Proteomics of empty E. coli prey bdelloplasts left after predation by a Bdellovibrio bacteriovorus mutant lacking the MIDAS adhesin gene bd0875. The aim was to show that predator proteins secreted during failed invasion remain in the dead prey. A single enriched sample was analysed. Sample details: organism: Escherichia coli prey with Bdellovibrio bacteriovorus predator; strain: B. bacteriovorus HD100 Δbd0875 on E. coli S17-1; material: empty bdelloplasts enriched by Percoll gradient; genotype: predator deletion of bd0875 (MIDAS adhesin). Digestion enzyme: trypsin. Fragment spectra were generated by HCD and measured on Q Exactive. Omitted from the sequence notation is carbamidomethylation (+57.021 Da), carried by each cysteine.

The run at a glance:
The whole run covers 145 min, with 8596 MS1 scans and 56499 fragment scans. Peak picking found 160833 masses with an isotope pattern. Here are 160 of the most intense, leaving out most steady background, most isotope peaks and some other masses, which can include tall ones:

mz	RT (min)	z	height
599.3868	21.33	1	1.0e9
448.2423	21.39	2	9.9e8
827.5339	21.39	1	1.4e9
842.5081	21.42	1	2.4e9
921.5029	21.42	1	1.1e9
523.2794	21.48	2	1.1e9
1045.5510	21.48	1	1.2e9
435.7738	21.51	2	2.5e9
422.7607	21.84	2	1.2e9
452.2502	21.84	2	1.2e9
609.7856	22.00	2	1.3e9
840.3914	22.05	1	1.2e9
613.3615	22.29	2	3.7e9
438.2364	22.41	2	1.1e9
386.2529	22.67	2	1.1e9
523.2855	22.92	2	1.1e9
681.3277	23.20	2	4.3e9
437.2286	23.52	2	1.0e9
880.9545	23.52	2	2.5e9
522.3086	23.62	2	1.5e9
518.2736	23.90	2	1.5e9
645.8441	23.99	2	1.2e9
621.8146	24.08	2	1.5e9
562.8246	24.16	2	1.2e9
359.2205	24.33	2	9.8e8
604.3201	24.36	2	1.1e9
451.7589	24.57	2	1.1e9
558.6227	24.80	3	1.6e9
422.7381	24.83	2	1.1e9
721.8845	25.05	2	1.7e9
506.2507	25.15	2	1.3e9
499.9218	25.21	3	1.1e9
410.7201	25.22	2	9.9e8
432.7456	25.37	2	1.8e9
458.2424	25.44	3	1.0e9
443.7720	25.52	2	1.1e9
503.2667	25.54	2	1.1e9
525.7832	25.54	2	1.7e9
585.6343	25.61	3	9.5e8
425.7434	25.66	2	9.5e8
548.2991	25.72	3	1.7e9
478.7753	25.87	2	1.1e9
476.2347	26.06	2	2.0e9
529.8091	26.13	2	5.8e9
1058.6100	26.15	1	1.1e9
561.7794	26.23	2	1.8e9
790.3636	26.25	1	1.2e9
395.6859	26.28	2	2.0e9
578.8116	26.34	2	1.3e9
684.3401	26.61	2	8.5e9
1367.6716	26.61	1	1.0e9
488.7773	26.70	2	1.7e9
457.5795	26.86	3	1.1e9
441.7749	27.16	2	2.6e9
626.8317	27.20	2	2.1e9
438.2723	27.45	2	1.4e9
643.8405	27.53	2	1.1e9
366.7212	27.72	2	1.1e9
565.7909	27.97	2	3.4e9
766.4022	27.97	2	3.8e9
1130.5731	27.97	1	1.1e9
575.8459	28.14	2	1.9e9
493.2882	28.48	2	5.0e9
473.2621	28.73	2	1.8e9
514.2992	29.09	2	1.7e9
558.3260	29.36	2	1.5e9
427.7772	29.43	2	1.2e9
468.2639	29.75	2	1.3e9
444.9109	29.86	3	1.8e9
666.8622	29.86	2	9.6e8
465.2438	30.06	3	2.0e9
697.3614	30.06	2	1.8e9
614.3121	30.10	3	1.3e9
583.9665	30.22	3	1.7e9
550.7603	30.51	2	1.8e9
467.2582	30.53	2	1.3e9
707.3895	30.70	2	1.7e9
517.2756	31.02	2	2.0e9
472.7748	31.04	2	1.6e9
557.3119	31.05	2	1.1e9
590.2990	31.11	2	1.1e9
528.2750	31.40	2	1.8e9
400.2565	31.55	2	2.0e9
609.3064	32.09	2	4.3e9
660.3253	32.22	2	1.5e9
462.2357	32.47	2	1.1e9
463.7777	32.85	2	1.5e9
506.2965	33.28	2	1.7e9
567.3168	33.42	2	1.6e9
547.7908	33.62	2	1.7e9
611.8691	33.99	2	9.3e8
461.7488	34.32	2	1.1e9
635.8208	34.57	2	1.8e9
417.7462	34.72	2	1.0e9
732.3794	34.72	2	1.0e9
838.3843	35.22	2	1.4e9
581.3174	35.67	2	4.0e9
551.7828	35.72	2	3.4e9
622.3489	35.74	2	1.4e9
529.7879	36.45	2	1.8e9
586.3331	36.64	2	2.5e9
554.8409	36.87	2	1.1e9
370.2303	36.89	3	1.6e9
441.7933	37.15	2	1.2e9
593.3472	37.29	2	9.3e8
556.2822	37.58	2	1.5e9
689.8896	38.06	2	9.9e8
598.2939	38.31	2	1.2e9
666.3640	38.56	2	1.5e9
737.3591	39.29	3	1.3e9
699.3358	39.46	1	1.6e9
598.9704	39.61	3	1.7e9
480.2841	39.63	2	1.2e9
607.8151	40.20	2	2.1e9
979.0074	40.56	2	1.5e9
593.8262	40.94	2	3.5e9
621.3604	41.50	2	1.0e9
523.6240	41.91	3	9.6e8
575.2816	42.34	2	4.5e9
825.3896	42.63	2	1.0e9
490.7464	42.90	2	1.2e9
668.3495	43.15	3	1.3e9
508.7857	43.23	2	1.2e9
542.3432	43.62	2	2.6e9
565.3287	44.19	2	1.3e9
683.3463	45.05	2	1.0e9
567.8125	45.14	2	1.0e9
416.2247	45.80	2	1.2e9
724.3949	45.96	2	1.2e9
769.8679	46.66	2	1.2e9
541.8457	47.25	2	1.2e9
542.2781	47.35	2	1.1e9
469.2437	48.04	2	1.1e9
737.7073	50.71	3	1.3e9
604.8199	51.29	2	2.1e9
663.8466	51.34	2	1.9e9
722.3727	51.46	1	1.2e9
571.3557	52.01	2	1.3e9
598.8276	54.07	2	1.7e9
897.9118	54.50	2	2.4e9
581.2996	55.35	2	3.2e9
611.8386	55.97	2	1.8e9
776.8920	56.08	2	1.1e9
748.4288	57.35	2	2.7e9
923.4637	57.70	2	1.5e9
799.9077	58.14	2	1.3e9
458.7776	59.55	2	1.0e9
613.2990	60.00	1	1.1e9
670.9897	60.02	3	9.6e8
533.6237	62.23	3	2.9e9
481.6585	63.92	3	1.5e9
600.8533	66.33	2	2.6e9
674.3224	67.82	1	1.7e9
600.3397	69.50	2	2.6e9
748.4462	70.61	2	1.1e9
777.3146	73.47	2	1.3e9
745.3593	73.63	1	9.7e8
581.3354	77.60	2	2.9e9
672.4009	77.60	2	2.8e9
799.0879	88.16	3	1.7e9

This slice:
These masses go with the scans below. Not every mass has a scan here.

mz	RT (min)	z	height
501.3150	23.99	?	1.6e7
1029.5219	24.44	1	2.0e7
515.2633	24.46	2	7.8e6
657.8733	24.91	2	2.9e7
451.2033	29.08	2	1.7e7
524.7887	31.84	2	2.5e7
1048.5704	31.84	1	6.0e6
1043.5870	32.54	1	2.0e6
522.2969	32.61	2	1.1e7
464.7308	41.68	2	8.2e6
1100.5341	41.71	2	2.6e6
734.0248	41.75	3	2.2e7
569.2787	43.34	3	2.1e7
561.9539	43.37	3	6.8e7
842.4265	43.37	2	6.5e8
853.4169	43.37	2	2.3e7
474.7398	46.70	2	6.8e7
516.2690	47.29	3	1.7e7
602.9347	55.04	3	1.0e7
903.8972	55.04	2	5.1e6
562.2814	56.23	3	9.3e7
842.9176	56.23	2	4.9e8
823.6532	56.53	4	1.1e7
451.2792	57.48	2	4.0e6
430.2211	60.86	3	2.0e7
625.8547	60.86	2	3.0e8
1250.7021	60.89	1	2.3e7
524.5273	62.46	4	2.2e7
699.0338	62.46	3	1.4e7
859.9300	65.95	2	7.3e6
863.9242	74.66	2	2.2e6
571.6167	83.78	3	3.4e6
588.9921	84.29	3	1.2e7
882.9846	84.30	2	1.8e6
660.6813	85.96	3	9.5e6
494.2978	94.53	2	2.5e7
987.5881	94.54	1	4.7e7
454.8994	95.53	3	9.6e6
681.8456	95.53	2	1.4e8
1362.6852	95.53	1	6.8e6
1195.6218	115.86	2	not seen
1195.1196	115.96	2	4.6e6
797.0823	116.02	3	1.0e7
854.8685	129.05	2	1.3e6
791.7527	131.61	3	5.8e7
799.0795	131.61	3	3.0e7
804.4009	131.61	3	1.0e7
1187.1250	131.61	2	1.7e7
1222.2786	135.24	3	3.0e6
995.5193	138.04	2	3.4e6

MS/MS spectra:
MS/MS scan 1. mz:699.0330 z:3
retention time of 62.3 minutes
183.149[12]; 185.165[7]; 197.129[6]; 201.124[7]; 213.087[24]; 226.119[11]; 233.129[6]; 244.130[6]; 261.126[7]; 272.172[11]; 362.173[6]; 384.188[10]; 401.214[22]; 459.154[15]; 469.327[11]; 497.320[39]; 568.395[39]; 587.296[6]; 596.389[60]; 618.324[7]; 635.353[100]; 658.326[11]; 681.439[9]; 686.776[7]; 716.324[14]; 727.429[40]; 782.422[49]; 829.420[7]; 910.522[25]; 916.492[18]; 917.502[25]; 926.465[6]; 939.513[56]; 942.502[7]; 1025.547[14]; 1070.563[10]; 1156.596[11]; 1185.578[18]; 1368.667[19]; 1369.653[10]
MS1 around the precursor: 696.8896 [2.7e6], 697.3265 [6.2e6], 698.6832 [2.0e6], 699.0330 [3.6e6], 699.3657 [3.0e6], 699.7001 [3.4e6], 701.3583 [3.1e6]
Peptide: RGVLAVMPDMDKFPYTVR - fairly high, 90%
Ion assignments: internal TV = 201.124; internal PD = 213.087; internal PY-CO = 233.129; internal DK = 244.130; internal PY = 261.126; internal PYT = 362.173; internal PDMD = 459.154; a5 = 469.327; b5 = 497.320; a6 = 568.395; b6 = 596.389; y5-NH3 = 618.324; y5 = 635.353; b7 = 727.429; y6 = 782.422; y7 = 910.522; b9 = 939.513; y8 = 1025.547; b10 = 1070.563; y9 = 1156.596; b11 = 1185.578; y11 = 1368.667

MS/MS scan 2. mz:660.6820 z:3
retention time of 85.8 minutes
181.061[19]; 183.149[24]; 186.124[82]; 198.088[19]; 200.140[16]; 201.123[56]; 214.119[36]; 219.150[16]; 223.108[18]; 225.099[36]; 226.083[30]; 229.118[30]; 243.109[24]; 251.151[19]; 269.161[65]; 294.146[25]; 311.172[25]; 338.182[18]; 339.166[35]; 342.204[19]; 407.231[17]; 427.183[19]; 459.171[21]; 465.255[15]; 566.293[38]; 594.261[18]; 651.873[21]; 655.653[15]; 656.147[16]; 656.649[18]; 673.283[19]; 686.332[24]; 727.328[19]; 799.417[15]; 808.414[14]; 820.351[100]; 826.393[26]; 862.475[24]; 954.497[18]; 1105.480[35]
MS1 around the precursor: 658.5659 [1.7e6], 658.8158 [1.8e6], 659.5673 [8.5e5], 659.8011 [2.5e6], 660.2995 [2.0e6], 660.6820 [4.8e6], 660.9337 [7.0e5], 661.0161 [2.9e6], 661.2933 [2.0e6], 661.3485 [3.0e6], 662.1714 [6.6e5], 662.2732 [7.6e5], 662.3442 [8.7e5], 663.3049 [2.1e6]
Peptide: QNLLDIESLKVDDLDIH - fairly high, 90%
Ion assignments: b2-H2O = 225.099; b2-NH3 = 226.083; b2 = 243.109; y2-H2O = 251.151; y2 = 269.161; b3-H2O = 338.182; b3-NH3 = 339.166; internal LLD = 342.204; internal DDLD = 459.171; b5-H2O = 566.293; y6 = 727.328; b7-H2O = 808.414; y7 = 826.393; y8 = 954.497

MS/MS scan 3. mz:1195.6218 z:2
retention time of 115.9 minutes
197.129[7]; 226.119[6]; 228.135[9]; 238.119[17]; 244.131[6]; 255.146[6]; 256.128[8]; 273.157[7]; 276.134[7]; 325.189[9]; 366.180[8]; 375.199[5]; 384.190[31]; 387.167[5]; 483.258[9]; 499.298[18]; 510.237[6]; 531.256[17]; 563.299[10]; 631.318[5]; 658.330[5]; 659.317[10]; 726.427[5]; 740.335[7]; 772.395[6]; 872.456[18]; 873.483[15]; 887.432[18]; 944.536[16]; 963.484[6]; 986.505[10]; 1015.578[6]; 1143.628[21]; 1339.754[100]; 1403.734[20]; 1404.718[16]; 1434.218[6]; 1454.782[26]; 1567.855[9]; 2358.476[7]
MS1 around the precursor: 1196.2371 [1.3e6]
Peptide: VPGTQFQLDPVQAAFNIGAM[Oxidation]IR as its M+1 isotope - low, 60%
Ion assignments: b2 = 197.129; b5 = 483.258; y5-CH4SO = 499.298; y5 = 563.299; y7-CH4SO = 726.427; y9-CH4SO = 944.536; b9 = 986.505; y10-CH4SO = 1015.578; y11-CH4SO = 1143.628; y13-CH4SO = 1339.754; y14-CH4SO = 1454.782

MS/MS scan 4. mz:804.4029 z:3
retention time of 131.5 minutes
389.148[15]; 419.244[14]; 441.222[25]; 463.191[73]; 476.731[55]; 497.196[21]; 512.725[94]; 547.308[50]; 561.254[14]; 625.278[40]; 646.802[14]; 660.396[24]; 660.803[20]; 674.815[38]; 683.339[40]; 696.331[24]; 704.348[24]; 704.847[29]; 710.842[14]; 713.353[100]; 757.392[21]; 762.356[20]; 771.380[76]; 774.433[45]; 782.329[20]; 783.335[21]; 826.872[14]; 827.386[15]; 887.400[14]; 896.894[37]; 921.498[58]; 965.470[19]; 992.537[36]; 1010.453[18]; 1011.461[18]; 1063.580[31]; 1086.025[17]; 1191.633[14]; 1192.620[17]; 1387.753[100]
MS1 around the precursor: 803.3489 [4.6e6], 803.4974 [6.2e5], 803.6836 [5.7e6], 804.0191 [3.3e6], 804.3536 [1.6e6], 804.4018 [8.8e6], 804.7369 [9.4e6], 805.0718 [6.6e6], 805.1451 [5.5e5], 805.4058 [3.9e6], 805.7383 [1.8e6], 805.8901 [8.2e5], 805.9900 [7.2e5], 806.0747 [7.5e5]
Peptide: VPGTQFQLDPVQAAFNIGAMIR with a potassium ion in place of a proton (+37.956 Da); the site is not settled - low, 40%
Ion assignments: y3 = 419.244; y5 = 547.308; y6 = 660.396; y14-NH3 2+ = 762.356; y21 3+ = 771.380; y7 = 774.433; y8 = 921.498; y9 = 992.537; y10 = 1063.580; y11 = 1191.633; y13 = 1387.753

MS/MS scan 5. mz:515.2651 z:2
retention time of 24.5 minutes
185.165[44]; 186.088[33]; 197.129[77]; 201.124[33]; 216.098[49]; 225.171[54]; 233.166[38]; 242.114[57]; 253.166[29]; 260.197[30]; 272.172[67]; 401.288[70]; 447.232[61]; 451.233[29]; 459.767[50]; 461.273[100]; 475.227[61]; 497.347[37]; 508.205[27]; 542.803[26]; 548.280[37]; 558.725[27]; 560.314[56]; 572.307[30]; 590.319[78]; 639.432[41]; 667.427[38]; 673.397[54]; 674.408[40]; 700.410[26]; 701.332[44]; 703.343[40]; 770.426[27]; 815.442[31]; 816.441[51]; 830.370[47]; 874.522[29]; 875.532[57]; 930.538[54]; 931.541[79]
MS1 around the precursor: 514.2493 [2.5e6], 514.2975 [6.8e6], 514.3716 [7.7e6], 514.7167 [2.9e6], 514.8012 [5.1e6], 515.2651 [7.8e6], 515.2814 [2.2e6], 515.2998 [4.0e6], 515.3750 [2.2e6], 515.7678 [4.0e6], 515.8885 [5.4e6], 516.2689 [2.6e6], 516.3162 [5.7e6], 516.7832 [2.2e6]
Peptide: [Gln->pyro-Glu]-QLSQEGGSLK - fairly high, 90%
Ion assignments: a2 = 197.129; y2 = 260.197; y9-NH3 2+ = 451.233; y5 = 461.273; y6-H2O = 572.307; y6 = 590.319

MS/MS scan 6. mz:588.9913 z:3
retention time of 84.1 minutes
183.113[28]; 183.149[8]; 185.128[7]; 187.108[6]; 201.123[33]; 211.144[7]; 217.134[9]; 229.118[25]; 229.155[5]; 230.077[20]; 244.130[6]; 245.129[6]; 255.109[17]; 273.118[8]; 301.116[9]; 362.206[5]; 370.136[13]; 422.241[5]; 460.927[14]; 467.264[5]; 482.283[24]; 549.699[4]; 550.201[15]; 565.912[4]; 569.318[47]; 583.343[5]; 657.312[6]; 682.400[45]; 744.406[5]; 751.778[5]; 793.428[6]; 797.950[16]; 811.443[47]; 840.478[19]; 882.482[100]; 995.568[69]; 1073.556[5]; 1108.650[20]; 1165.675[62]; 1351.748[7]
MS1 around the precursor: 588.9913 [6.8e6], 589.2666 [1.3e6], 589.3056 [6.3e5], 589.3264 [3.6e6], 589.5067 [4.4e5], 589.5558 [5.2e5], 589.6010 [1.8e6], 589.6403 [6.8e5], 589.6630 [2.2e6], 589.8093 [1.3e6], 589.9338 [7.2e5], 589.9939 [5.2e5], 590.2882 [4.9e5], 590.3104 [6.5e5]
Peptide: LDGGASVGLLAELSGLHR - high, 99%
Ion assignments: internal LA = 185.128; internal SV = 187.108; a2 = 201.123; b2 = 229.118; internal DGG = 230.077; internal SVG = 244.130; internal GGAS = 273.118; internal DGGA = 301.116; y4 = 482.283; y5 = 569.318; y11 2+ = 583.343; b8 = 657.312; y6 = 682.400; y7-H2O = 793.428; y7 = 811.443; y8 = 882.482; y9 = 995.568; y10 = 1108.650; y11 = 1165.675; y13 = 1351.748

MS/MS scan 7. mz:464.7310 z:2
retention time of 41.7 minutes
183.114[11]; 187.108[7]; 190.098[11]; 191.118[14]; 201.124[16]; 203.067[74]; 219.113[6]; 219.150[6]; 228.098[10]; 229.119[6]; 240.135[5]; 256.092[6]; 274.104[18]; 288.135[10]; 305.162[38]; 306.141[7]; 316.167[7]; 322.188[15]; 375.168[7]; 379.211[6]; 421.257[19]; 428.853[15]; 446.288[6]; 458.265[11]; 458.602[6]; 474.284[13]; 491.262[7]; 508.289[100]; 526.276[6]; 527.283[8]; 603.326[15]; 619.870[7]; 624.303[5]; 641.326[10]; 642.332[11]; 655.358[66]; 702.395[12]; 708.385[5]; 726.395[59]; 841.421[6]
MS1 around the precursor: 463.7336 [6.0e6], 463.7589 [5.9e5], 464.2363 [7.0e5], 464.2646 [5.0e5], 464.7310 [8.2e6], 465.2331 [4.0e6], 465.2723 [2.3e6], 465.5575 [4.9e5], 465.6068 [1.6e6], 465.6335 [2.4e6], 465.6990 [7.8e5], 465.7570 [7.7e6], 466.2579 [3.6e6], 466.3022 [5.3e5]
Peptide: SDAFSVFR - high, 99%
Ion assignments: internal SV = 187.108; internal AF-CO = 191.118; b2 = 203.067; internal AF = 219.113; b3-H2O = 256.092; b3 = 274.104; y2-NH3 = 305.162; y2 = 322.188; y3 = 421.257; y4-NH3 = 491.262; y4 = 508.289; y5 = 655.358; y6-H2O = 708.385; y6 = 726.395; y7 = 841.421

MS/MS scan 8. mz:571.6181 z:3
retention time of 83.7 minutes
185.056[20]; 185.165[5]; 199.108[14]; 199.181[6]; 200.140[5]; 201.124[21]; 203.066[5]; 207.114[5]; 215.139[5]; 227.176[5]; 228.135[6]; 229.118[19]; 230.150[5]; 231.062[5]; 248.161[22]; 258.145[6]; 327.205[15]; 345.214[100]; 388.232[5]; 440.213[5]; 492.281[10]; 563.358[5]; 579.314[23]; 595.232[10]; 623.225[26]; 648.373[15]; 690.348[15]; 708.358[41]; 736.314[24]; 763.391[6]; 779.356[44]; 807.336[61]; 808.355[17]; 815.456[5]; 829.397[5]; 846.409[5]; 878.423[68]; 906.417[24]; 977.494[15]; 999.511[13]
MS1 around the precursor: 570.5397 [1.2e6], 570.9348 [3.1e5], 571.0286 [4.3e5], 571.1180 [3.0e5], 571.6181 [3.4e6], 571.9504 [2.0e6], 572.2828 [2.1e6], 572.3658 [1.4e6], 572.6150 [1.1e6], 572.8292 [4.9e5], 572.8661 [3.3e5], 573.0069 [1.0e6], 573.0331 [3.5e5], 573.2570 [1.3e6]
Peptide: DDLQELAVVESFPTK plus a sodium ion in place of a proton (+21.982 Da), site not determined - fairly high, 90%
Ion assignments: internal PT = 199.108; internal DL-CO = 201.124; a2 = 203.066; internal DL = 229.118; y2-H2O = 230.150; b2 = 231.062; y2 = 248.161; y3-H2O = 327.205; y3 = 345.214; y4 = 492.281; y5 = 579.314; a5 = 595.232; b5 = 623.225; y6-H2O = 690.348; y6 = 708.358; b6 = 736.314; a8 = 878.423; b8 = 906.417

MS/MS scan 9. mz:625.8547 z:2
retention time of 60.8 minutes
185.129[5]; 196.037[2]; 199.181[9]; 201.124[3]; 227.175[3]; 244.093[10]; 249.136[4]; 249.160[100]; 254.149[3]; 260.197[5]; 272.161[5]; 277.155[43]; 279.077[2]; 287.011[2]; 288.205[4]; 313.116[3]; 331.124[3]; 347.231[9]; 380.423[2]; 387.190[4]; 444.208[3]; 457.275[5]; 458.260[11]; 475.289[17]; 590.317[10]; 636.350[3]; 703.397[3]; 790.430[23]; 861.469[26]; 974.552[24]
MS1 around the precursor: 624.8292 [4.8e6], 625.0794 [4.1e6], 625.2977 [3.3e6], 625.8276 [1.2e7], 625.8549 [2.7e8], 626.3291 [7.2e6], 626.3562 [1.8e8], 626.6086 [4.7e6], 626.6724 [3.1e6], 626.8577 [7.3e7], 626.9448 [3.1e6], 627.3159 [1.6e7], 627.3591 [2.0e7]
Peptide: YLLASLDQSLK - high, 99%
Ion assignments: internal LA = 185.129; internal LL-CO = 199.181; internal SL = 201.124; internal LL = 227.175; internal DQ = 244.093; a2 = 249.160; internal LAS-H2O = 254.149; y2 = 260.197; internal LAS = 272.161; b2 = 277.155; internal DQS-H2O = 313.116; internal DQS = 331.124; y3 = 347.231; internal ASLD = 387.190; internal SLDQ = 444.208; y4-H2O = 457.275; y4-NH3 = 458.260; y4 = 475.289; y5 = 590.317; y6 = 703.397; y7 = 790.430; y8 = 861.469; y9 = 974.552

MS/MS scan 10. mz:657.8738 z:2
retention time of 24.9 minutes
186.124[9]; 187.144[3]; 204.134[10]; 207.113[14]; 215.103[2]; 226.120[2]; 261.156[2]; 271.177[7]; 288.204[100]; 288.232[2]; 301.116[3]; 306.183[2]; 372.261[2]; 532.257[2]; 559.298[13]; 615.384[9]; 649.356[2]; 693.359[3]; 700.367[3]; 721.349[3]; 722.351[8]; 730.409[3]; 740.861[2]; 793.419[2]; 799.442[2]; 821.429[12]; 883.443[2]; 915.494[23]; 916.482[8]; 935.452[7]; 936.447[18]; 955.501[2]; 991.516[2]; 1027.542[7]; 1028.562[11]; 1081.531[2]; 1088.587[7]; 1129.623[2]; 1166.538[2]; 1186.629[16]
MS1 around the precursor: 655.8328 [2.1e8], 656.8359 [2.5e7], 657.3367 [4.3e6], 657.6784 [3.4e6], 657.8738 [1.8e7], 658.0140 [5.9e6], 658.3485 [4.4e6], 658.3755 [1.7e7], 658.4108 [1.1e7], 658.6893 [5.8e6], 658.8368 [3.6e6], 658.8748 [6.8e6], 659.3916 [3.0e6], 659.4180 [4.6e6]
Peptide: KGTLGQDVIDIR - high, 99%
Ion assignments: b2 = 186.124; internal DV = 215.103; y2-NH3 = 271.177; y2 = 288.204; internal GQD = 301.116; y5 = 615.384; precursor-NH3 2+ = 649.356; b7 = 700.367; y6 = 730.409; b8 = 799.442; y8 = 915.494; b10 = 1027.542; y9 = 1028.562; y10 = 1129.623; y11 = 1186.629

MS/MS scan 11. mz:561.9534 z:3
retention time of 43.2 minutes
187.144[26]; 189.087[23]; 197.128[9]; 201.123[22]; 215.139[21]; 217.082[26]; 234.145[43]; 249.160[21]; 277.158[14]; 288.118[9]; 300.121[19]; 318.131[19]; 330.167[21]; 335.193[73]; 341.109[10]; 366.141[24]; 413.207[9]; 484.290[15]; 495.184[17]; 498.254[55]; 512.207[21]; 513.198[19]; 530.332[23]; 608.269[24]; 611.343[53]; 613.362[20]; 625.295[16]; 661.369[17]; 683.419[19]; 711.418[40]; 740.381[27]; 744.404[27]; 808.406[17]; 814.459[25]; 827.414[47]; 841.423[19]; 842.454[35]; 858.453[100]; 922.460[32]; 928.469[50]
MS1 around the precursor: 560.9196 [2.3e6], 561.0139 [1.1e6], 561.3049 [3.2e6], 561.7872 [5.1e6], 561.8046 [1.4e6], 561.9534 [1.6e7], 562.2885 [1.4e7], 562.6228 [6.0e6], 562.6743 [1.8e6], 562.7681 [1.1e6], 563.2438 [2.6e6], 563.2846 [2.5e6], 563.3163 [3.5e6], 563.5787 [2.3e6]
Peptide: AGNGETILTSELYTSK - fairly high, 90%
Ion assignments: y2 = 234.145; internal GET = 288.118; internal TSE-H2O = 300.121; internal TSE = 318.131; internal SEL = 330.167; y3 = 335.193; y4 = 498.254; b6-H2O = 512.207; b6-NH3 = 513.198; y5 = 611.343; b7-H2O = 625.295; y6 = 740.381; y7 = 827.414; y8 = 928.469

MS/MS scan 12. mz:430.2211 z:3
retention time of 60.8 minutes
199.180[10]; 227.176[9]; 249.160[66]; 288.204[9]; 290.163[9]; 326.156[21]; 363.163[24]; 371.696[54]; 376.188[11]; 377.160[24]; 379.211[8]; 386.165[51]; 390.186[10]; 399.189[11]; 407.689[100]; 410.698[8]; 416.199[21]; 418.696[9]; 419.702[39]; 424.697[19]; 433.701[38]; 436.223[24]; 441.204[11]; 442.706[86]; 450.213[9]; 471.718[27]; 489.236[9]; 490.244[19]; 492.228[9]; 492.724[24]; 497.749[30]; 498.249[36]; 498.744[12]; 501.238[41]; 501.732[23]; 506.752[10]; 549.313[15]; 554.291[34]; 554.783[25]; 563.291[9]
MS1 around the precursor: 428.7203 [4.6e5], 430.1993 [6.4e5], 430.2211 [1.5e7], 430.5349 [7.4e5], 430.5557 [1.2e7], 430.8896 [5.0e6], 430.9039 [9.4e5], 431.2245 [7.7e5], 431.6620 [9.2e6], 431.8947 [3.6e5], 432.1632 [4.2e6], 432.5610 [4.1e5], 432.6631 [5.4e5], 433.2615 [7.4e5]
Peptide: YLLASLDQSLK with a calcium ion in place of two protons (+37.947 Da); the site is not settled - very low, 30%
Ion assignments: a2 = 249.160; y8-H2O 2+ = 441.204; y8 2+ = 450.213; y9-H2O 2+ = 497.749; y9-NH3 2+ = 498.249; y9 2+ = 506.752; y10-H2O 2+ = 554.291; y10-NH3 2+ = 554.783; y10 2+ = 563.291

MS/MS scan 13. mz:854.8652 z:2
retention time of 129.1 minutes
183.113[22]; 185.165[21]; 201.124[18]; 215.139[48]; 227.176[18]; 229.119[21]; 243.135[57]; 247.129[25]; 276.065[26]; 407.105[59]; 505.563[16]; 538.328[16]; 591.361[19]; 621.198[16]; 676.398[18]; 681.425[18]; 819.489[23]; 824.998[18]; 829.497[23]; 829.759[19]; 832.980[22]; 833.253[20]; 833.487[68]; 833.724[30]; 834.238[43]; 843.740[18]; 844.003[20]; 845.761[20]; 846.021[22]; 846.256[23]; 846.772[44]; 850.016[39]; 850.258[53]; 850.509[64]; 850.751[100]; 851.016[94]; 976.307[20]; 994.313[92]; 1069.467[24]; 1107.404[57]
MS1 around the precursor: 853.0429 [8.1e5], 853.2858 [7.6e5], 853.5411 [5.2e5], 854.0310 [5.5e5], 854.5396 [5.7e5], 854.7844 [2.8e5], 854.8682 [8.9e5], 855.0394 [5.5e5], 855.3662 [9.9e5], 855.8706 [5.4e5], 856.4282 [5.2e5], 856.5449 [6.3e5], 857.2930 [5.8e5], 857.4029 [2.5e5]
Peptide: CDMVDDEELLELVE - fairly high, 85%
Ion assignments: y2-H2O = 229.119; y2 = 247.129; b2 = 276.065; b3 = 407.105; b5 = 621.198; b8-H2O = 976.307; b8 = 994.313; b9 = 1107.404

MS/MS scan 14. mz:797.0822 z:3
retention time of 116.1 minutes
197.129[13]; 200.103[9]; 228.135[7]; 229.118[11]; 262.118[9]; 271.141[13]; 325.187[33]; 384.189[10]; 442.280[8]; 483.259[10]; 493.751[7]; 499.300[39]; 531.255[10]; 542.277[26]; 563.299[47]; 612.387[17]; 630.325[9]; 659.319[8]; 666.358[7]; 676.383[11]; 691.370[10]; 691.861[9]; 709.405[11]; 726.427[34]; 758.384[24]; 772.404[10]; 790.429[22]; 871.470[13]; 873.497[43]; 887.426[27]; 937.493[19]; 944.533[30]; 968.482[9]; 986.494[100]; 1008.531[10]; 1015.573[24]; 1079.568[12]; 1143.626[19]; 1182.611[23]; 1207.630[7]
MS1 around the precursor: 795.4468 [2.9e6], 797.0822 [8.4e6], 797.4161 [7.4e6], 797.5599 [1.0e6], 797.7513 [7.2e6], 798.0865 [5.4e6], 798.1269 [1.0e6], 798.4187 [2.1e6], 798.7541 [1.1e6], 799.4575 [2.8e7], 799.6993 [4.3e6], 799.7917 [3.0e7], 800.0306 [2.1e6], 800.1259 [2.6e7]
Peptide: VPGTQFQLDPVQAAFNIGAM[Oxidation]IR - fairly high, 95%
Ion assignments: b2 = 197.129; internal QA = 200.103; internal VQ = 228.135; internal LD = 229.118; internal FN = 262.118; internal QAA = 271.141; internal PVQ = 325.187; internal PGTQ = 384.189; y4-CH4SO = 442.280; b5 = 483.259; y5-CH4SO = 499.300; internal PGTQF = 531.255; y5 = 563.299; y6-CH4SO = 612.387; b6 = 630.325; internal PGTQFQ = 659.319; y6 = 676.383; y7-CH4SO = 726.427; b7 = 758.384; y7 = 790.429; b8 = 871.470; y8-CH4SO = 873.497; y8 = 937.493; y9-CH4SO = 944.533; b9-H2O = 968.482; b9 = 986.494; y9 = 1008.531; y10-CH4SO = 1015.573; y10 = 1079.568; y11-CH4SO = 1143.626; b11 = 1182.611; y11 = 1207.630

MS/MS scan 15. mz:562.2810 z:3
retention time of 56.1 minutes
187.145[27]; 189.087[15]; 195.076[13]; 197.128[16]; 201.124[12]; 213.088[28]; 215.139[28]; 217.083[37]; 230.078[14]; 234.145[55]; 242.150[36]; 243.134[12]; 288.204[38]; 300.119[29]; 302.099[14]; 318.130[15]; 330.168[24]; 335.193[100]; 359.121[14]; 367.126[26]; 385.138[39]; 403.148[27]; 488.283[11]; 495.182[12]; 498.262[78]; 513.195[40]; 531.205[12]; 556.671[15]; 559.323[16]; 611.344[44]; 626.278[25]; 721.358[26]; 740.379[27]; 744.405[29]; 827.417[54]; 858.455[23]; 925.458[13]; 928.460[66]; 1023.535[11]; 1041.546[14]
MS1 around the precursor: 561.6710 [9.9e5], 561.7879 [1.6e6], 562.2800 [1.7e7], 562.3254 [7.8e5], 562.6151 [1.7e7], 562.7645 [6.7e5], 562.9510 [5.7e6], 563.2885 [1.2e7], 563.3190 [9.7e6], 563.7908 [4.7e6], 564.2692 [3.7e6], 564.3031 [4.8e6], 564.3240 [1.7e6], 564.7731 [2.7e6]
Relative to scan 11, the neutral mass is about 0.98 Da heavier. The peaks in common include that scan's y2, y3, y4, y5, y6, y7 and y8.
Peptide: AGN[Deamidated]GETILTSELYTSK - fairly high, 90%
Ion assignments: internal TI-CO = 187.145; internal TS = 189.087; internal TI-H2O = 197.128; internal TI = 215.139; internal SE = 217.083; internal GN[Deamidated]G = 230.078; y2 = 234.145; internal EL = 243.134; internal TSE-H2O = 300.119; internal N[Deamidated]GE = 302.099; internal TSE = 318.130; internal SEL = 330.168; y3 = 335.193; internal GN[Deamidated]GE = 359.121; internal N[Deamidated]GET = 403.148; y4 = 498.262; b6-H2O = 513.195; b6 = 531.205; y5 = 611.344; b7-H2O = 626.278; y6 = 740.379; y7 = 827.417; y8 = 928.460; y9-H2O = 1023.535; y9 = 1041.546

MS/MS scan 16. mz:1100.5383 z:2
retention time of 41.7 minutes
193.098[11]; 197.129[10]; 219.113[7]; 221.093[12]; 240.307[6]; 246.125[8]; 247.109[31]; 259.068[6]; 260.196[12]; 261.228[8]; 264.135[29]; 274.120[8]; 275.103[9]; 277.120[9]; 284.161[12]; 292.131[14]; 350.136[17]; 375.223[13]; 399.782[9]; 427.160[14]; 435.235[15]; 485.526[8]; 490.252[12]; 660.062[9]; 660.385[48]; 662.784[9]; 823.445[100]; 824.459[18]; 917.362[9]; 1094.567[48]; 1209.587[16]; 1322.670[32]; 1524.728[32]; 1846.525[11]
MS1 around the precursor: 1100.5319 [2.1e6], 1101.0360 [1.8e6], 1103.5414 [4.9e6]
Peptide: QYTSPVSDLDGVDYPKPYR - fairly high, 90%
Ion assignments: internal PV = 197.129; a2 = 264.135; b2-H2O = 274.120; b2-NH3 = 275.103; internal SPV = 284.161; b2 = 292.131; y3 = 435.235; y5 = 660.385; y6 = 823.445; y9 = 1094.567; y10 = 1209.587; y11 = 1322.670; y13 = 1524.728

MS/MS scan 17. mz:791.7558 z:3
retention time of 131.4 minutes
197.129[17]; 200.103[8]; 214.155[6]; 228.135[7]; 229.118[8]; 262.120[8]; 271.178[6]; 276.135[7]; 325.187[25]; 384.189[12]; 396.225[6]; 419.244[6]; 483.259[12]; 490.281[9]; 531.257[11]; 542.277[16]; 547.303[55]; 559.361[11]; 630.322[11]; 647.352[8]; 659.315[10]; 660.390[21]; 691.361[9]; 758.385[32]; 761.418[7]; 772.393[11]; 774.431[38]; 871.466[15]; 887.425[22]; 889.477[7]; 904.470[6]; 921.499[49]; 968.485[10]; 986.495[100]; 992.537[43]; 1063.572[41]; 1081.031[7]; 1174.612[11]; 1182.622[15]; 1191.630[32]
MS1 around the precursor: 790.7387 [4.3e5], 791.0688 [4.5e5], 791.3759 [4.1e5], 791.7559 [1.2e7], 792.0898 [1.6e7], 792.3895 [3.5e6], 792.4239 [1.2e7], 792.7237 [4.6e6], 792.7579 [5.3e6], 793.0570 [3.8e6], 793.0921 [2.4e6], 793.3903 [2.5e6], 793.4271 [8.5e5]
Relative to scan 14, the neutral mass is about 15.98 Da lighter. Recurring here: scan 14's b2, b5, b6, b7, b8, b9 and b11. Moved by the same mass: scan 14's y6 to 660.390, y8 to 921.499, y9 to 992.537, y10 to 1063.572, y11 to 1191.630.
Peptide: VPGTQFQLDPVQAAFNIGAMIR - high, 98%
Ion assignments: b2 = 197.129; internal QA = 200.103; internal VQ = 228.135; internal LD = 229.118; internal FN = 262.120; y2-NH3 = 271.178; internal QF = 276.135; internal PVQ = 325.187; internal PGTQ = 384.189; internal PVQA = 396.225; y3 = 419.244; b5 = 483.259; y4 = 490.281; internal PGTQF = 531.257; y5 = 547.303; b6 = 630.322; internal PGTQFQ = 659.315; y6 = 660.390; b7 = 758.385; y7 = 774.431; b8 = 871.466; y8-NH3 = 904.470; y8 = 921.499; b9-H2O = 968.485; b9 = 986.495; y9 = 992.537; y10 = 1063.572; y11-NH3 = 1174.612; b11 = 1182.622; y11 = 1191.630

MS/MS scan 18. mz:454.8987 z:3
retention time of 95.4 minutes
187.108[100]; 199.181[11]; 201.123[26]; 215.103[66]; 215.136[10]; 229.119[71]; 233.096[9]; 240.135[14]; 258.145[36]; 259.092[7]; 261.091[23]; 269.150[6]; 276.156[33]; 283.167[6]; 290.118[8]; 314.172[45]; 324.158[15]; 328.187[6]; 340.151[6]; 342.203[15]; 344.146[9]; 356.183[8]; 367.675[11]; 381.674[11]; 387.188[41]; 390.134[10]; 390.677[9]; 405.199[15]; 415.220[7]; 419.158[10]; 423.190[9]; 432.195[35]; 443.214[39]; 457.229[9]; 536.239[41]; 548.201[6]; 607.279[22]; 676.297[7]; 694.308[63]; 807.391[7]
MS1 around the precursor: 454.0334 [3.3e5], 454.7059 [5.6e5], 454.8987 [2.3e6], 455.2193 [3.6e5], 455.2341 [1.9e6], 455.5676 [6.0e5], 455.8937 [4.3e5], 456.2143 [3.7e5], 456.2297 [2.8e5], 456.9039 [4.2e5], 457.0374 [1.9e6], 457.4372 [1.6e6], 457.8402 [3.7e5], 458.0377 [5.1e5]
Peptide: DVVELISAMEEK - high, 99%
Ion assignments: a2 = 187.108; internal IS = 201.123; b2 = 215.103; internal VE = 229.119; internal ME-CO = 233.096; y2-H2O = 258.145; internal EE = 259.092; internal ME = 261.091; y2 = 276.156; internal SAM = 290.118; b3 = 314.172; internal VVE = 328.187; internal VEL = 342.203; y3-H2O = 387.188; internal MEE = 390.134; y3 = 405.199; a4 = 415.220; internal SAME = 419.158; b4 = 443.214; y4 = 536.239; y5 = 607.279; y6-H2O = 676.297; y6 = 694.308; y7 = 807.391

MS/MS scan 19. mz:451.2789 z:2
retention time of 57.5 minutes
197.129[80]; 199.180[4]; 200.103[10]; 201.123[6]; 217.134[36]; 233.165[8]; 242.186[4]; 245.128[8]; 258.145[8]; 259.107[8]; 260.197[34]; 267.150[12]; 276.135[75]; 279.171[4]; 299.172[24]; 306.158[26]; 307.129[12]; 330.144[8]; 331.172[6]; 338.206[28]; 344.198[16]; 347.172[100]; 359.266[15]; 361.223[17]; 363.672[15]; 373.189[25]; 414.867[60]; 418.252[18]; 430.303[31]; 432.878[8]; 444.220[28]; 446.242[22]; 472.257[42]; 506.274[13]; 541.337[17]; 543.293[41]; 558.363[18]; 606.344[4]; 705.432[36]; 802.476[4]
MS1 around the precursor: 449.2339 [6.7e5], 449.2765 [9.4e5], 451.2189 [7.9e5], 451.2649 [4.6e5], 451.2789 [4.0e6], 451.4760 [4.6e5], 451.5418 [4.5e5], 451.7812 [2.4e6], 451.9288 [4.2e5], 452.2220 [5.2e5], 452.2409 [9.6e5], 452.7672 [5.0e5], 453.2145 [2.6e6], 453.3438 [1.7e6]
Peptide: VMAVAAVLK - fairly high, 90%
Ion assignments: y2-H2O = 242.186; y2 = 260.197; y3 = 359.266; y4 = 430.303; b5 = 472.257; b6 = 543.293; y8 = 802.476

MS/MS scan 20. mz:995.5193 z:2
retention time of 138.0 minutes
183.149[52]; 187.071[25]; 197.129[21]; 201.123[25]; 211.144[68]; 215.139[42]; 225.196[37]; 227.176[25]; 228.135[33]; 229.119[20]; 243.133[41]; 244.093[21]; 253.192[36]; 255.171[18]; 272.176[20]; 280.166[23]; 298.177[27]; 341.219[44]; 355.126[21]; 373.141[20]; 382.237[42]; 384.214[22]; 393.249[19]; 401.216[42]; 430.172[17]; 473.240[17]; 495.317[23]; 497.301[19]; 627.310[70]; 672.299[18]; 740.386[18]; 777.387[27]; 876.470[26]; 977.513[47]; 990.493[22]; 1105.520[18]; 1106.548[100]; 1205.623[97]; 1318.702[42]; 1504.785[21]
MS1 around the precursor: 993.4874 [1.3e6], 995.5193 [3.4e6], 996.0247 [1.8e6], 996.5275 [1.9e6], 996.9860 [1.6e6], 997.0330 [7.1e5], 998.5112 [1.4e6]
Peptide: IEGGEWLVETVKMLTER - low, 60%
Ion assignments: a2 = 215.139; b2 = 243.133; b6 = 672.299

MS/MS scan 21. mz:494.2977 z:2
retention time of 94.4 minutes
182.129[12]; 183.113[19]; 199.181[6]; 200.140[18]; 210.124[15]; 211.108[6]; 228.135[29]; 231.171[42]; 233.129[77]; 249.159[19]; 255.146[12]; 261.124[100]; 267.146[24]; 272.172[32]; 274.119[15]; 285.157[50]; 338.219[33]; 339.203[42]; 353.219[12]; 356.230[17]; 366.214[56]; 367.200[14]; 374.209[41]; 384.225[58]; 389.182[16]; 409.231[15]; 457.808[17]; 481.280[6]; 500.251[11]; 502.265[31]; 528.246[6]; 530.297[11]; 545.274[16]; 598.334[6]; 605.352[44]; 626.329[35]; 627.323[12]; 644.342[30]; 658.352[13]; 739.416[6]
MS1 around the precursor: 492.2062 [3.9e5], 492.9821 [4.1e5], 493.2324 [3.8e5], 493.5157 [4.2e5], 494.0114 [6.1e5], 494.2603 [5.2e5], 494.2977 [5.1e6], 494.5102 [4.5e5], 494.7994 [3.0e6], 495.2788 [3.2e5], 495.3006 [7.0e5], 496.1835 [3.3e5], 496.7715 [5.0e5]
Peptide: QVGVPYIIV - high, 99%
Ion assignments: a2 = 200.140; b2-H2O = 210.124; b2-NH3 = 211.108; b2 = 228.135; y2 = 231.171; b3-H2O = 267.146; b3 = 285.157; internal VGVP = 353.219; a4 = 356.230; b4-H2O = 366.214; b4-NH3 = 367.200; internal PYI = 374.209; b4 = 384.225; b5 = 481.280; b6-H2O = 626.329; b6 = 644.342; b7-H2O = 739.416

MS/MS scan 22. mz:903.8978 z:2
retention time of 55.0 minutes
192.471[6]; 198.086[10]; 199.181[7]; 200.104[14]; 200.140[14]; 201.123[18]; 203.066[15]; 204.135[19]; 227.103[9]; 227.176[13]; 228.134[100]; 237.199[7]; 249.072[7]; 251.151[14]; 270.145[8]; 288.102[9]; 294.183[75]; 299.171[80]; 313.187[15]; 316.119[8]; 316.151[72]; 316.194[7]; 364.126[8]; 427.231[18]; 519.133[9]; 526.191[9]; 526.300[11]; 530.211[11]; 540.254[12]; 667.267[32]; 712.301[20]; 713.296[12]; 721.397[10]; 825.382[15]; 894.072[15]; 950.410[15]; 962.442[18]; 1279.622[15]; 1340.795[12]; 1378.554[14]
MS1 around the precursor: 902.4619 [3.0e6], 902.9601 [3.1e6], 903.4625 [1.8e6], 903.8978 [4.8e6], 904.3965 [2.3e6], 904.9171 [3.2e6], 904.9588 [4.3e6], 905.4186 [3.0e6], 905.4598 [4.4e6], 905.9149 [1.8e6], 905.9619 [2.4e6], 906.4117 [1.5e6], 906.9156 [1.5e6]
Peptide: SDILGDEDHLGDMDFK - high, 99%
Ion assignments: b2 = 203.066; y2 = 294.183; b3 = 316.151; y4 = 540.254; y6 = 712.301; y7 = 825.382; y8 = 962.442; y12 = 1378.554

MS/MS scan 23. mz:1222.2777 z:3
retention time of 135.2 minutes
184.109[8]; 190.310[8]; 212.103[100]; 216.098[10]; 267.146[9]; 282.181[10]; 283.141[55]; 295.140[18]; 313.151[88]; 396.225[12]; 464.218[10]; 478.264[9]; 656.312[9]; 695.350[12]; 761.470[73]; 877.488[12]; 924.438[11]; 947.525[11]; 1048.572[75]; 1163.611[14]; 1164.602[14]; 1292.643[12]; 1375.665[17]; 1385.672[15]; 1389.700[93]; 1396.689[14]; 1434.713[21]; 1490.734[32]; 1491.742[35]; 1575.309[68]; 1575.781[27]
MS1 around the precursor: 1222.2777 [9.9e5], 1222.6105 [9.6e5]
Peptide: no reliable match

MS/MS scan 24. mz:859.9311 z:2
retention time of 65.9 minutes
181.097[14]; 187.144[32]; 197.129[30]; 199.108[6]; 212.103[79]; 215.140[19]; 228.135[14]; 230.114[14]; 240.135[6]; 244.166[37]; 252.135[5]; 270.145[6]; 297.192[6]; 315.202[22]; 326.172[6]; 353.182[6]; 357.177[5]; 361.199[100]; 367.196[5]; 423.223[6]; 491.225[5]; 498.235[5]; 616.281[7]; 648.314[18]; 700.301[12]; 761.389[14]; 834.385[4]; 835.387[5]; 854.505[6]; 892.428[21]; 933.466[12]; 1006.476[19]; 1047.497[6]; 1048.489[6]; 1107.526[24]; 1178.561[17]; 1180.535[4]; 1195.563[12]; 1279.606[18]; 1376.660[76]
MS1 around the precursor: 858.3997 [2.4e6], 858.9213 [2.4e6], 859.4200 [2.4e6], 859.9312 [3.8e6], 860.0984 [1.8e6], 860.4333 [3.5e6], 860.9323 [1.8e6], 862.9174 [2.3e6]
Peptide: ATGLPTATNMIATDWR - high, 99%
Ion assignments: internal PT-H2O = 181.097; internal PT = 199.108; b3-H2O = 212.103; b3 = 230.114; internal PTA-H2O = 252.135; internal PTA = 270.145; y2 = 361.199; y5 = 648.314; y6 = 761.389; y7 = 892.428; y8 = 1006.476; y9 = 1107.526; y10 = 1178.561; y11 = 1279.606; y12 = 1376.660

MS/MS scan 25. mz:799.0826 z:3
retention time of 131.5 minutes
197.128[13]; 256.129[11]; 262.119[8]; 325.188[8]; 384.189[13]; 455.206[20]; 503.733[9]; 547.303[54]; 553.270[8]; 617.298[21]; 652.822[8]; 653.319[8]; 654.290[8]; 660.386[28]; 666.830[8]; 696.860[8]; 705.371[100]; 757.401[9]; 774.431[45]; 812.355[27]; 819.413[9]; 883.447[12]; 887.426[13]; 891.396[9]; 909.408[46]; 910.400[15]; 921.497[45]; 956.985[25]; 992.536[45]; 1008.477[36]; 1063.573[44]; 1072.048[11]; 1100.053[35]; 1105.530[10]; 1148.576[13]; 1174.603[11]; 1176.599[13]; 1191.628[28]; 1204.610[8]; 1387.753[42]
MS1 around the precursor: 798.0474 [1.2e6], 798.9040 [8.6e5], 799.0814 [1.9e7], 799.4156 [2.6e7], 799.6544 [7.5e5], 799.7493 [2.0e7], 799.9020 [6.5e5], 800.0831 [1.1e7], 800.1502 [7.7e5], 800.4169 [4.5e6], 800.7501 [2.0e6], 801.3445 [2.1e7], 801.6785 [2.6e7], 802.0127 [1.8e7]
Against scan 17, the neutral mass is about 21.98 Da heavier. Recurring here: scan 17's b2, y5, y6, y7, y8, y9, y10 and y11. Moved by the same mass: scan 17's b9 to 1008.477.
Peptide: VPGTQFQLDPVQAAFNIGAMIR with a sodium ion in place of a proton (+21.982 Da) (unlocalised) - fairly high, 90%
Ion assignments: b2 = 197.128; internal PGT = 256.129; internal FN = 262.119; internal PVQ = 325.188; internal PGTQ = 384.189; y5 = 547.303; y6 = 660.386; y7-NH3 = 757.401; y7 = 774.431; y16 2+ = 883.447; y8 = 921.497; y17 2+ = 956.985; y9 = 992.536; b9 = 1008.477; y10 = 1063.573; y20 2+ = 1100.053; b10 = 1105.530; y21 2+ = 1148.576; y11-NH3 = 1174.603; y11 = 1191.628; y13 = 1387.753

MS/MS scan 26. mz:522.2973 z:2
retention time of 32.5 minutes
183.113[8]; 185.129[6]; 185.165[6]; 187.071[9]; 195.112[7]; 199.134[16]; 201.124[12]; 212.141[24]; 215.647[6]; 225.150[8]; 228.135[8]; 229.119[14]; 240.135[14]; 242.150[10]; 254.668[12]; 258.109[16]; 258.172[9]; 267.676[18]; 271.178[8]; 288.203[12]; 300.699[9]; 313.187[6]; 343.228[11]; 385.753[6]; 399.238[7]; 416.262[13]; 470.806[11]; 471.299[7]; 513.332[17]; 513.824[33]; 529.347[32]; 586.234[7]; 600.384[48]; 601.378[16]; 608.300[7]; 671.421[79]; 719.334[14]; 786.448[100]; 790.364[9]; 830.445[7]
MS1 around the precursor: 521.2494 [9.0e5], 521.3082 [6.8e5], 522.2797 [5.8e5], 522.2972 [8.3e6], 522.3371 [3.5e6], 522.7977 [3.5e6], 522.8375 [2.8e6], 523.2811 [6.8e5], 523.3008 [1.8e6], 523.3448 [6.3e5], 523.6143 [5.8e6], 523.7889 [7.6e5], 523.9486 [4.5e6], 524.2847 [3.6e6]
Peptide: GSIDAALQIR - high, 99%
Ion assignments: internal SI-H2O = 183.113; internal AL = 185.129; internal DA = 187.071; internal SI = 201.124; internal ID = 229.119; b3-H2O = 240.135; internal LQ = 242.150; internal DAA = 258.109; y2-NH3 = 271.178; y2 = 288.203; y5 2+ = 300.699; internal ALQ = 313.187; y3-NH3 = 399.238; y3 = 416.262; y4 = 529.347; y5 = 600.384; y6 = 671.421; y7 = 786.448

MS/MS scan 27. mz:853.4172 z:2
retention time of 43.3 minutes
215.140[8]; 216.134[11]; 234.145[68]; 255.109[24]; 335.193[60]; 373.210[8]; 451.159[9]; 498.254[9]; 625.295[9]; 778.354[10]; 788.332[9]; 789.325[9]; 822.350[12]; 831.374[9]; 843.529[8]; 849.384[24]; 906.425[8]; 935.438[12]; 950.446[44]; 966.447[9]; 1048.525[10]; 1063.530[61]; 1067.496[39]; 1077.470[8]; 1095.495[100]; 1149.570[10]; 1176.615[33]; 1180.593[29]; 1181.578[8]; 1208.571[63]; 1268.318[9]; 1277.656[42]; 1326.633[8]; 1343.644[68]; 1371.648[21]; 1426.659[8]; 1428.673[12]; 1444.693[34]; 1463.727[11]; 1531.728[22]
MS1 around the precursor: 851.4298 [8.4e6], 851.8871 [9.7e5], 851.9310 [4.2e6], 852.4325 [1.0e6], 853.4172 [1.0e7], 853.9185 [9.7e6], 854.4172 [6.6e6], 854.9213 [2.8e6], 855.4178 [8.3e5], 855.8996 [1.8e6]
Against scan 11, this peptide measures about 21.98 Da heavier. The peaks in common include scan 11's y2, y3 and y4. Moved by the same mass: scan 11's y8 to 950.446.
Peptide: AGNGETILTSELYTSK and a sodium ion in place of a proton (+21.982 Da), position not fixed by the fragments - fairly high, 90%
Ion assignments: internal TI = 215.140; y2-H2O = 216.134; y2 = 234.145; y3 = 335.193; y4 = 498.254; b7-H2O = 625.295; y8 = 950.446; y9 = 1063.530; a11 = 1067.496; b11 = 1095.495; y10 = 1176.615; b12 = 1208.571; y11 = 1277.656; a13 = 1343.644; b13 = 1371.648; y13 = 1463.727

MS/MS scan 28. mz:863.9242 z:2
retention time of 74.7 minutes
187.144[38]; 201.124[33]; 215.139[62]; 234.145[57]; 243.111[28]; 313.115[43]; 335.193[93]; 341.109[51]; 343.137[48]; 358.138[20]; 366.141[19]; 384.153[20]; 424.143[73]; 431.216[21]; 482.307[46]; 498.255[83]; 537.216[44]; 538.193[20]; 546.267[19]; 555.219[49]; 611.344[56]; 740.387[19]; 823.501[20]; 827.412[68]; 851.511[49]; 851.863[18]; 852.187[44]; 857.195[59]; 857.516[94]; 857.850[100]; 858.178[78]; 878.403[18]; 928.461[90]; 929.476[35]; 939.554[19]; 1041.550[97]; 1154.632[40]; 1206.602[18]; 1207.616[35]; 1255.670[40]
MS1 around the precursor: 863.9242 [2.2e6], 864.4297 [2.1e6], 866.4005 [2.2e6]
Compared with scan 11, this peptide measures about 43.00 Da heavier. Shared peaks include that scan's y2, y3, y4, y5, y6, y7 and y8.
Peptide: [Carbamyl]-AGNGETILTSELYTSK - low, 50%
Ion assignments: y2 = 234.145; y3 = 335.193; b4 = 343.137; internal GNGE = 358.138; internal LTSE = 431.216; y4 = 498.255; b6-H2O = 555.219; y5 = 611.344; y6 = 740.387; y7 = 827.412; y8 = 928.461; y9 = 1041.550; y10 = 1154.632; y11 = 1255.670

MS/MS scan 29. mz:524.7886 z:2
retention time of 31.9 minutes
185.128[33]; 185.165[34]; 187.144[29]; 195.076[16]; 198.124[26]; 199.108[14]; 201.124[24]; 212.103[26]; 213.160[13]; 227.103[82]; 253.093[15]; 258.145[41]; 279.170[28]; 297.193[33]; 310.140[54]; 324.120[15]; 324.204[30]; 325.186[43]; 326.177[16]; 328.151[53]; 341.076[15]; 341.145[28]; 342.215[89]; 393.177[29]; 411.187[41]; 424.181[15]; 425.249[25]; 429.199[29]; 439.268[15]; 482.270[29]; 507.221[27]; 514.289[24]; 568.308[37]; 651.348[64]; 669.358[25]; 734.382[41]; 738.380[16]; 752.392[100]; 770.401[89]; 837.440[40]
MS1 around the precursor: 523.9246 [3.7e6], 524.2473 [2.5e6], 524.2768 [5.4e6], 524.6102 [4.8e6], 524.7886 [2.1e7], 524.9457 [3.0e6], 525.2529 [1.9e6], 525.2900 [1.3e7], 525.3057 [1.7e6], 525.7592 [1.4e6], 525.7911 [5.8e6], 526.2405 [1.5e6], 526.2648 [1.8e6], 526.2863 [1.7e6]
Peptide: KVNPETTLF - high, 98%
Ion assignments: y2 = 279.170; internal PET-H2O = 310.140; b3-H2O = 324.204; b3-NH3 = 325.186; b6-H2O 2+ = 326.177; internal PET = 328.151; internal NPE = 341.145; b3 = 342.215; internal PETT = 429.199; b4 = 439.268; b5 = 568.308; b6-H2O = 651.348; b6 = 669.358; b7-H2O = 752.392; b7 = 770.401

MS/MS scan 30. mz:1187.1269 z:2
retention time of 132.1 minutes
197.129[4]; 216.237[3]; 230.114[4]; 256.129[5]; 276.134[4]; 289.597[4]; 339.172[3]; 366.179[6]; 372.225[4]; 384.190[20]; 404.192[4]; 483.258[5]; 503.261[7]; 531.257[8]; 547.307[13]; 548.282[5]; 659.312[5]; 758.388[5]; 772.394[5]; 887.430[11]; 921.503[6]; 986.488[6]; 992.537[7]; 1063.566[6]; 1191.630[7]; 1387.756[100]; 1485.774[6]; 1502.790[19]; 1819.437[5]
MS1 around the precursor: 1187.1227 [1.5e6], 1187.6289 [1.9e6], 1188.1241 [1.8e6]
Same neutral mass as scan 17, at another charge. Recurring here: scan 17's b5, b7, b9, y5, y8, y9, y10 and y11.
Peptide: VPGTQFQLDPVQAAFNIGAMIR - fairly high, 90%
Ion assignments: b2 = 197.129; internal TQ = 230.114; internal PGT = 256.129; internal QF = 276.134; internal PGTQ = 384.190; internal QFQ = 404.192; b5 = 483.258; internal PGTQF = 531.257; y5 = 547.307; internal PGTQFQ = 659.312; b7 = 758.388; y8 = 921.503; b9 = 986.488; y9 = 992.537; y10 = 1063.566; y11 = 1191.630; y13 = 1387.756; y14-NH3 = 1485.774; y14 = 1502.790

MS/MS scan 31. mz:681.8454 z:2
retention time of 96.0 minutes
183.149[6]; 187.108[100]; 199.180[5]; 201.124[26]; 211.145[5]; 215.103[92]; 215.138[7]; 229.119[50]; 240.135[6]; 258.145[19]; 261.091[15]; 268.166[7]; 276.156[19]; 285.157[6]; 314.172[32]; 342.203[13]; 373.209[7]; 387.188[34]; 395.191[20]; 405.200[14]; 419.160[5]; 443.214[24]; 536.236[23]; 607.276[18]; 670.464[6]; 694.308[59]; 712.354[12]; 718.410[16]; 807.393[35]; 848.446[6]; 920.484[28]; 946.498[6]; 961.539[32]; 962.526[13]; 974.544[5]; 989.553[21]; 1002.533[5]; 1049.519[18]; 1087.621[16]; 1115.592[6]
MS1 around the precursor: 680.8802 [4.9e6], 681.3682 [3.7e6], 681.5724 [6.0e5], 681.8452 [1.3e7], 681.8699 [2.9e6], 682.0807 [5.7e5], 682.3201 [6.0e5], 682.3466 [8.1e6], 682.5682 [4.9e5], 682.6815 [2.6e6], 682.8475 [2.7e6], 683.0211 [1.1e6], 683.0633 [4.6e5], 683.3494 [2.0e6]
The same neutral mass as scan 18, at another charge. The peaks in common include scan 18's b3, b4, y2, y3, y4, y5, y6 and y7.
Peptide: DVVELISAMEEK - high, 99%
Ion assignments: a2 = 187.108; internal IS = 201.124; b2 = 215.103; internal VE = 229.119; y2-H2O = 258.145; internal ME = 261.091; y2 = 276.156; b3 = 314.172; internal VEL = 342.203; y3-H2O = 387.188; y7-H2O 2+ = 395.191; y3 = 405.200; internal SAME = 419.160; b4 = 443.214; y4 = 536.236; y5 = 607.276; y6 = 694.308; y7 = 807.393; y8 = 920.484; y9 = 1049.519

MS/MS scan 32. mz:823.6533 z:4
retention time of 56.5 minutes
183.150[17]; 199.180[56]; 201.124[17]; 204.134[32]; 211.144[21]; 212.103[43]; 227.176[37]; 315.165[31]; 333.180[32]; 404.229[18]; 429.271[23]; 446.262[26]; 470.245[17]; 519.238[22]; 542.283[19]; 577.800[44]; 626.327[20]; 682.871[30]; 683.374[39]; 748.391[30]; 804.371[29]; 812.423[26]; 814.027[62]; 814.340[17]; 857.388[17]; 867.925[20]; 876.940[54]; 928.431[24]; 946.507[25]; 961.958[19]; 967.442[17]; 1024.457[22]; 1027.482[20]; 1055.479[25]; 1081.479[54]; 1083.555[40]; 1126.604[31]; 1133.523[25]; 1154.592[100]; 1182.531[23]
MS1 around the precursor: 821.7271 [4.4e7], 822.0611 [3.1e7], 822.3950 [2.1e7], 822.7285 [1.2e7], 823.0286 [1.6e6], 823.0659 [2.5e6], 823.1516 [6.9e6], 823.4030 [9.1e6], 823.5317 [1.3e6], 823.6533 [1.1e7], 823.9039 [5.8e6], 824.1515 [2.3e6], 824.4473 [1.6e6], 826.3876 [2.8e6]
Peptide: LLAYVDRDHAPLM[Oxidation]QEINQSGGYNDEIEGK - fairly high, 90%
Ion assignments: internal PL-CO = 183.150; a2 = 199.180; y2 = 204.134; internal PL = 211.144; b2 = 227.176; y3-H2O = 315.165; y3 = 333.180; y4 = 446.262; b9 2+ = 542.283; b10 2+ = 577.800; b11 2+ = 626.327; b12 2+ = 682.871; b12 2+ M+1 = 683.374; y7 = 804.371; b8 = 946.507; y8 = 967.442; y9 = 1024.457; y10 = 1081.479; b9 = 1083.555; a10 = 1126.604; b10 = 1154.592

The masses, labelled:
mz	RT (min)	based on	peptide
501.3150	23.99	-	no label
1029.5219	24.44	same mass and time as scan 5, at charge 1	[Gln->pyro-Glu]-QLSQEGGSLK
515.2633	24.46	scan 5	[Gln->pyro-Glu]-QLSQEGGSLK
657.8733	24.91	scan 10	KGTLGQDVIDIR
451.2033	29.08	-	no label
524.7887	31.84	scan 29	KVNPETTLF
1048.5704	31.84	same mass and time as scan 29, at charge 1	KVNPETTLF
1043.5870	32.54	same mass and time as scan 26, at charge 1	GSIDAALQIR
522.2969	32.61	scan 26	GSIDAALQIR
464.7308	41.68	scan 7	SDAFSVFR
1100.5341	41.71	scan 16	QYTSPVSDLDGVDYPKPYR
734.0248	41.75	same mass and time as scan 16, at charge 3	QYTSPVSDLDGVDYPKPYR
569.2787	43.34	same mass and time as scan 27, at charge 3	AGNGETILTSELYTSK plus a sodium ion in place of a proton (+21.982 Da), site not determined
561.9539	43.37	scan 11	AGNGETILTSELYTSK
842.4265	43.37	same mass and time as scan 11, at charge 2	AGNGETILTSELYTSK
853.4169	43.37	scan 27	AGNGETILTSELYTSK with a sodium ion in place of a proton (+21.982 Da) (unlocalised)
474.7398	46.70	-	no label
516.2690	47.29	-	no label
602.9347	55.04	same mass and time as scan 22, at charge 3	SDILGDEDHLGDMDFK
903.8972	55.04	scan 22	SDILGDEDHLGDMDFK
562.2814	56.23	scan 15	AGN[Deamidated]GETILTSELYTSK
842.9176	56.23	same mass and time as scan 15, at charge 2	AGN[Deamidated]GETILTSELYTSK
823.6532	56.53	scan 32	LLAYVDRDHAPLM[Oxidation]QEINQSGGYNDEIEGK
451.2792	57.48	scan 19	VMAVAAVLK
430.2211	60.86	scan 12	YLLASLDQSLK plus a calcium ion in place of two protons (+37.947 Da), site not determined (only a guess)
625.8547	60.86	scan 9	YLLASLDQSLK
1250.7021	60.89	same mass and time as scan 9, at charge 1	YLLASLDQSLK
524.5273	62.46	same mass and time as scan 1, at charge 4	RGVLAVMPDMDKFPYTVR
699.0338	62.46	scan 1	RGVLAVMPDMDKFPYTVR
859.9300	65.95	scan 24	ATGLPTATNMIATDWR
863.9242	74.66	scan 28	[Carbamyl]-AGNGETILTSELYTSK (uncertain)
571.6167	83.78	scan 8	DDLQELAVVESFPTK and a sodium ion in place of a proton (+21.982 Da), position not fixed by the fragments
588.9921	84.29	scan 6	LDGGASVGLLAELSGLHR
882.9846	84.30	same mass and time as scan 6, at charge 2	LDGGASVGLLAELSGLHR
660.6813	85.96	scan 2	QNLLDIESLKVDDLDIH
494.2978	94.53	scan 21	QVGVPYIIV
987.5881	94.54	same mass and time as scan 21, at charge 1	QVGVPYIIV
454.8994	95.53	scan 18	DVVELISAMEEK
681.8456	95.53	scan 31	DVVELISAMEEK
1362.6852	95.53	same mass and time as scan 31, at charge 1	DVVELISAMEEK
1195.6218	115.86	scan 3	VPGTQFQLDPVQAAFNIGAM[Oxidation]IR as its M+1 isotope (uncertain)
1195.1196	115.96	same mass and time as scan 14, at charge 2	VPGTQFQLDPVQAAFNIGAM[Oxidation]IR
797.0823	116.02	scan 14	VPGTQFQLDPVQAAFNIGAM[Oxidation]IR
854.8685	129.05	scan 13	CDMVDDEELLELVE
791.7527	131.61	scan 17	VPGTQFQLDPVQAAFNIGAMIR
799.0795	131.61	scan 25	VPGTQFQLDPVQAAFNIGAMIR + a sodium ion in place of a proton (+21.982 Da) (site open)
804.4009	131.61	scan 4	VPGTQFQLDPVQAAFNIGAMIR + a potassium ion in place of a proton (+37.956 Da) (site open) (only a guess)
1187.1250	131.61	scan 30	VPGTQFQLDPVQAAFNIGAMIR
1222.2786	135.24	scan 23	no label
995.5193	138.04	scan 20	IEGGEWLVETVKMLTER (uncertain)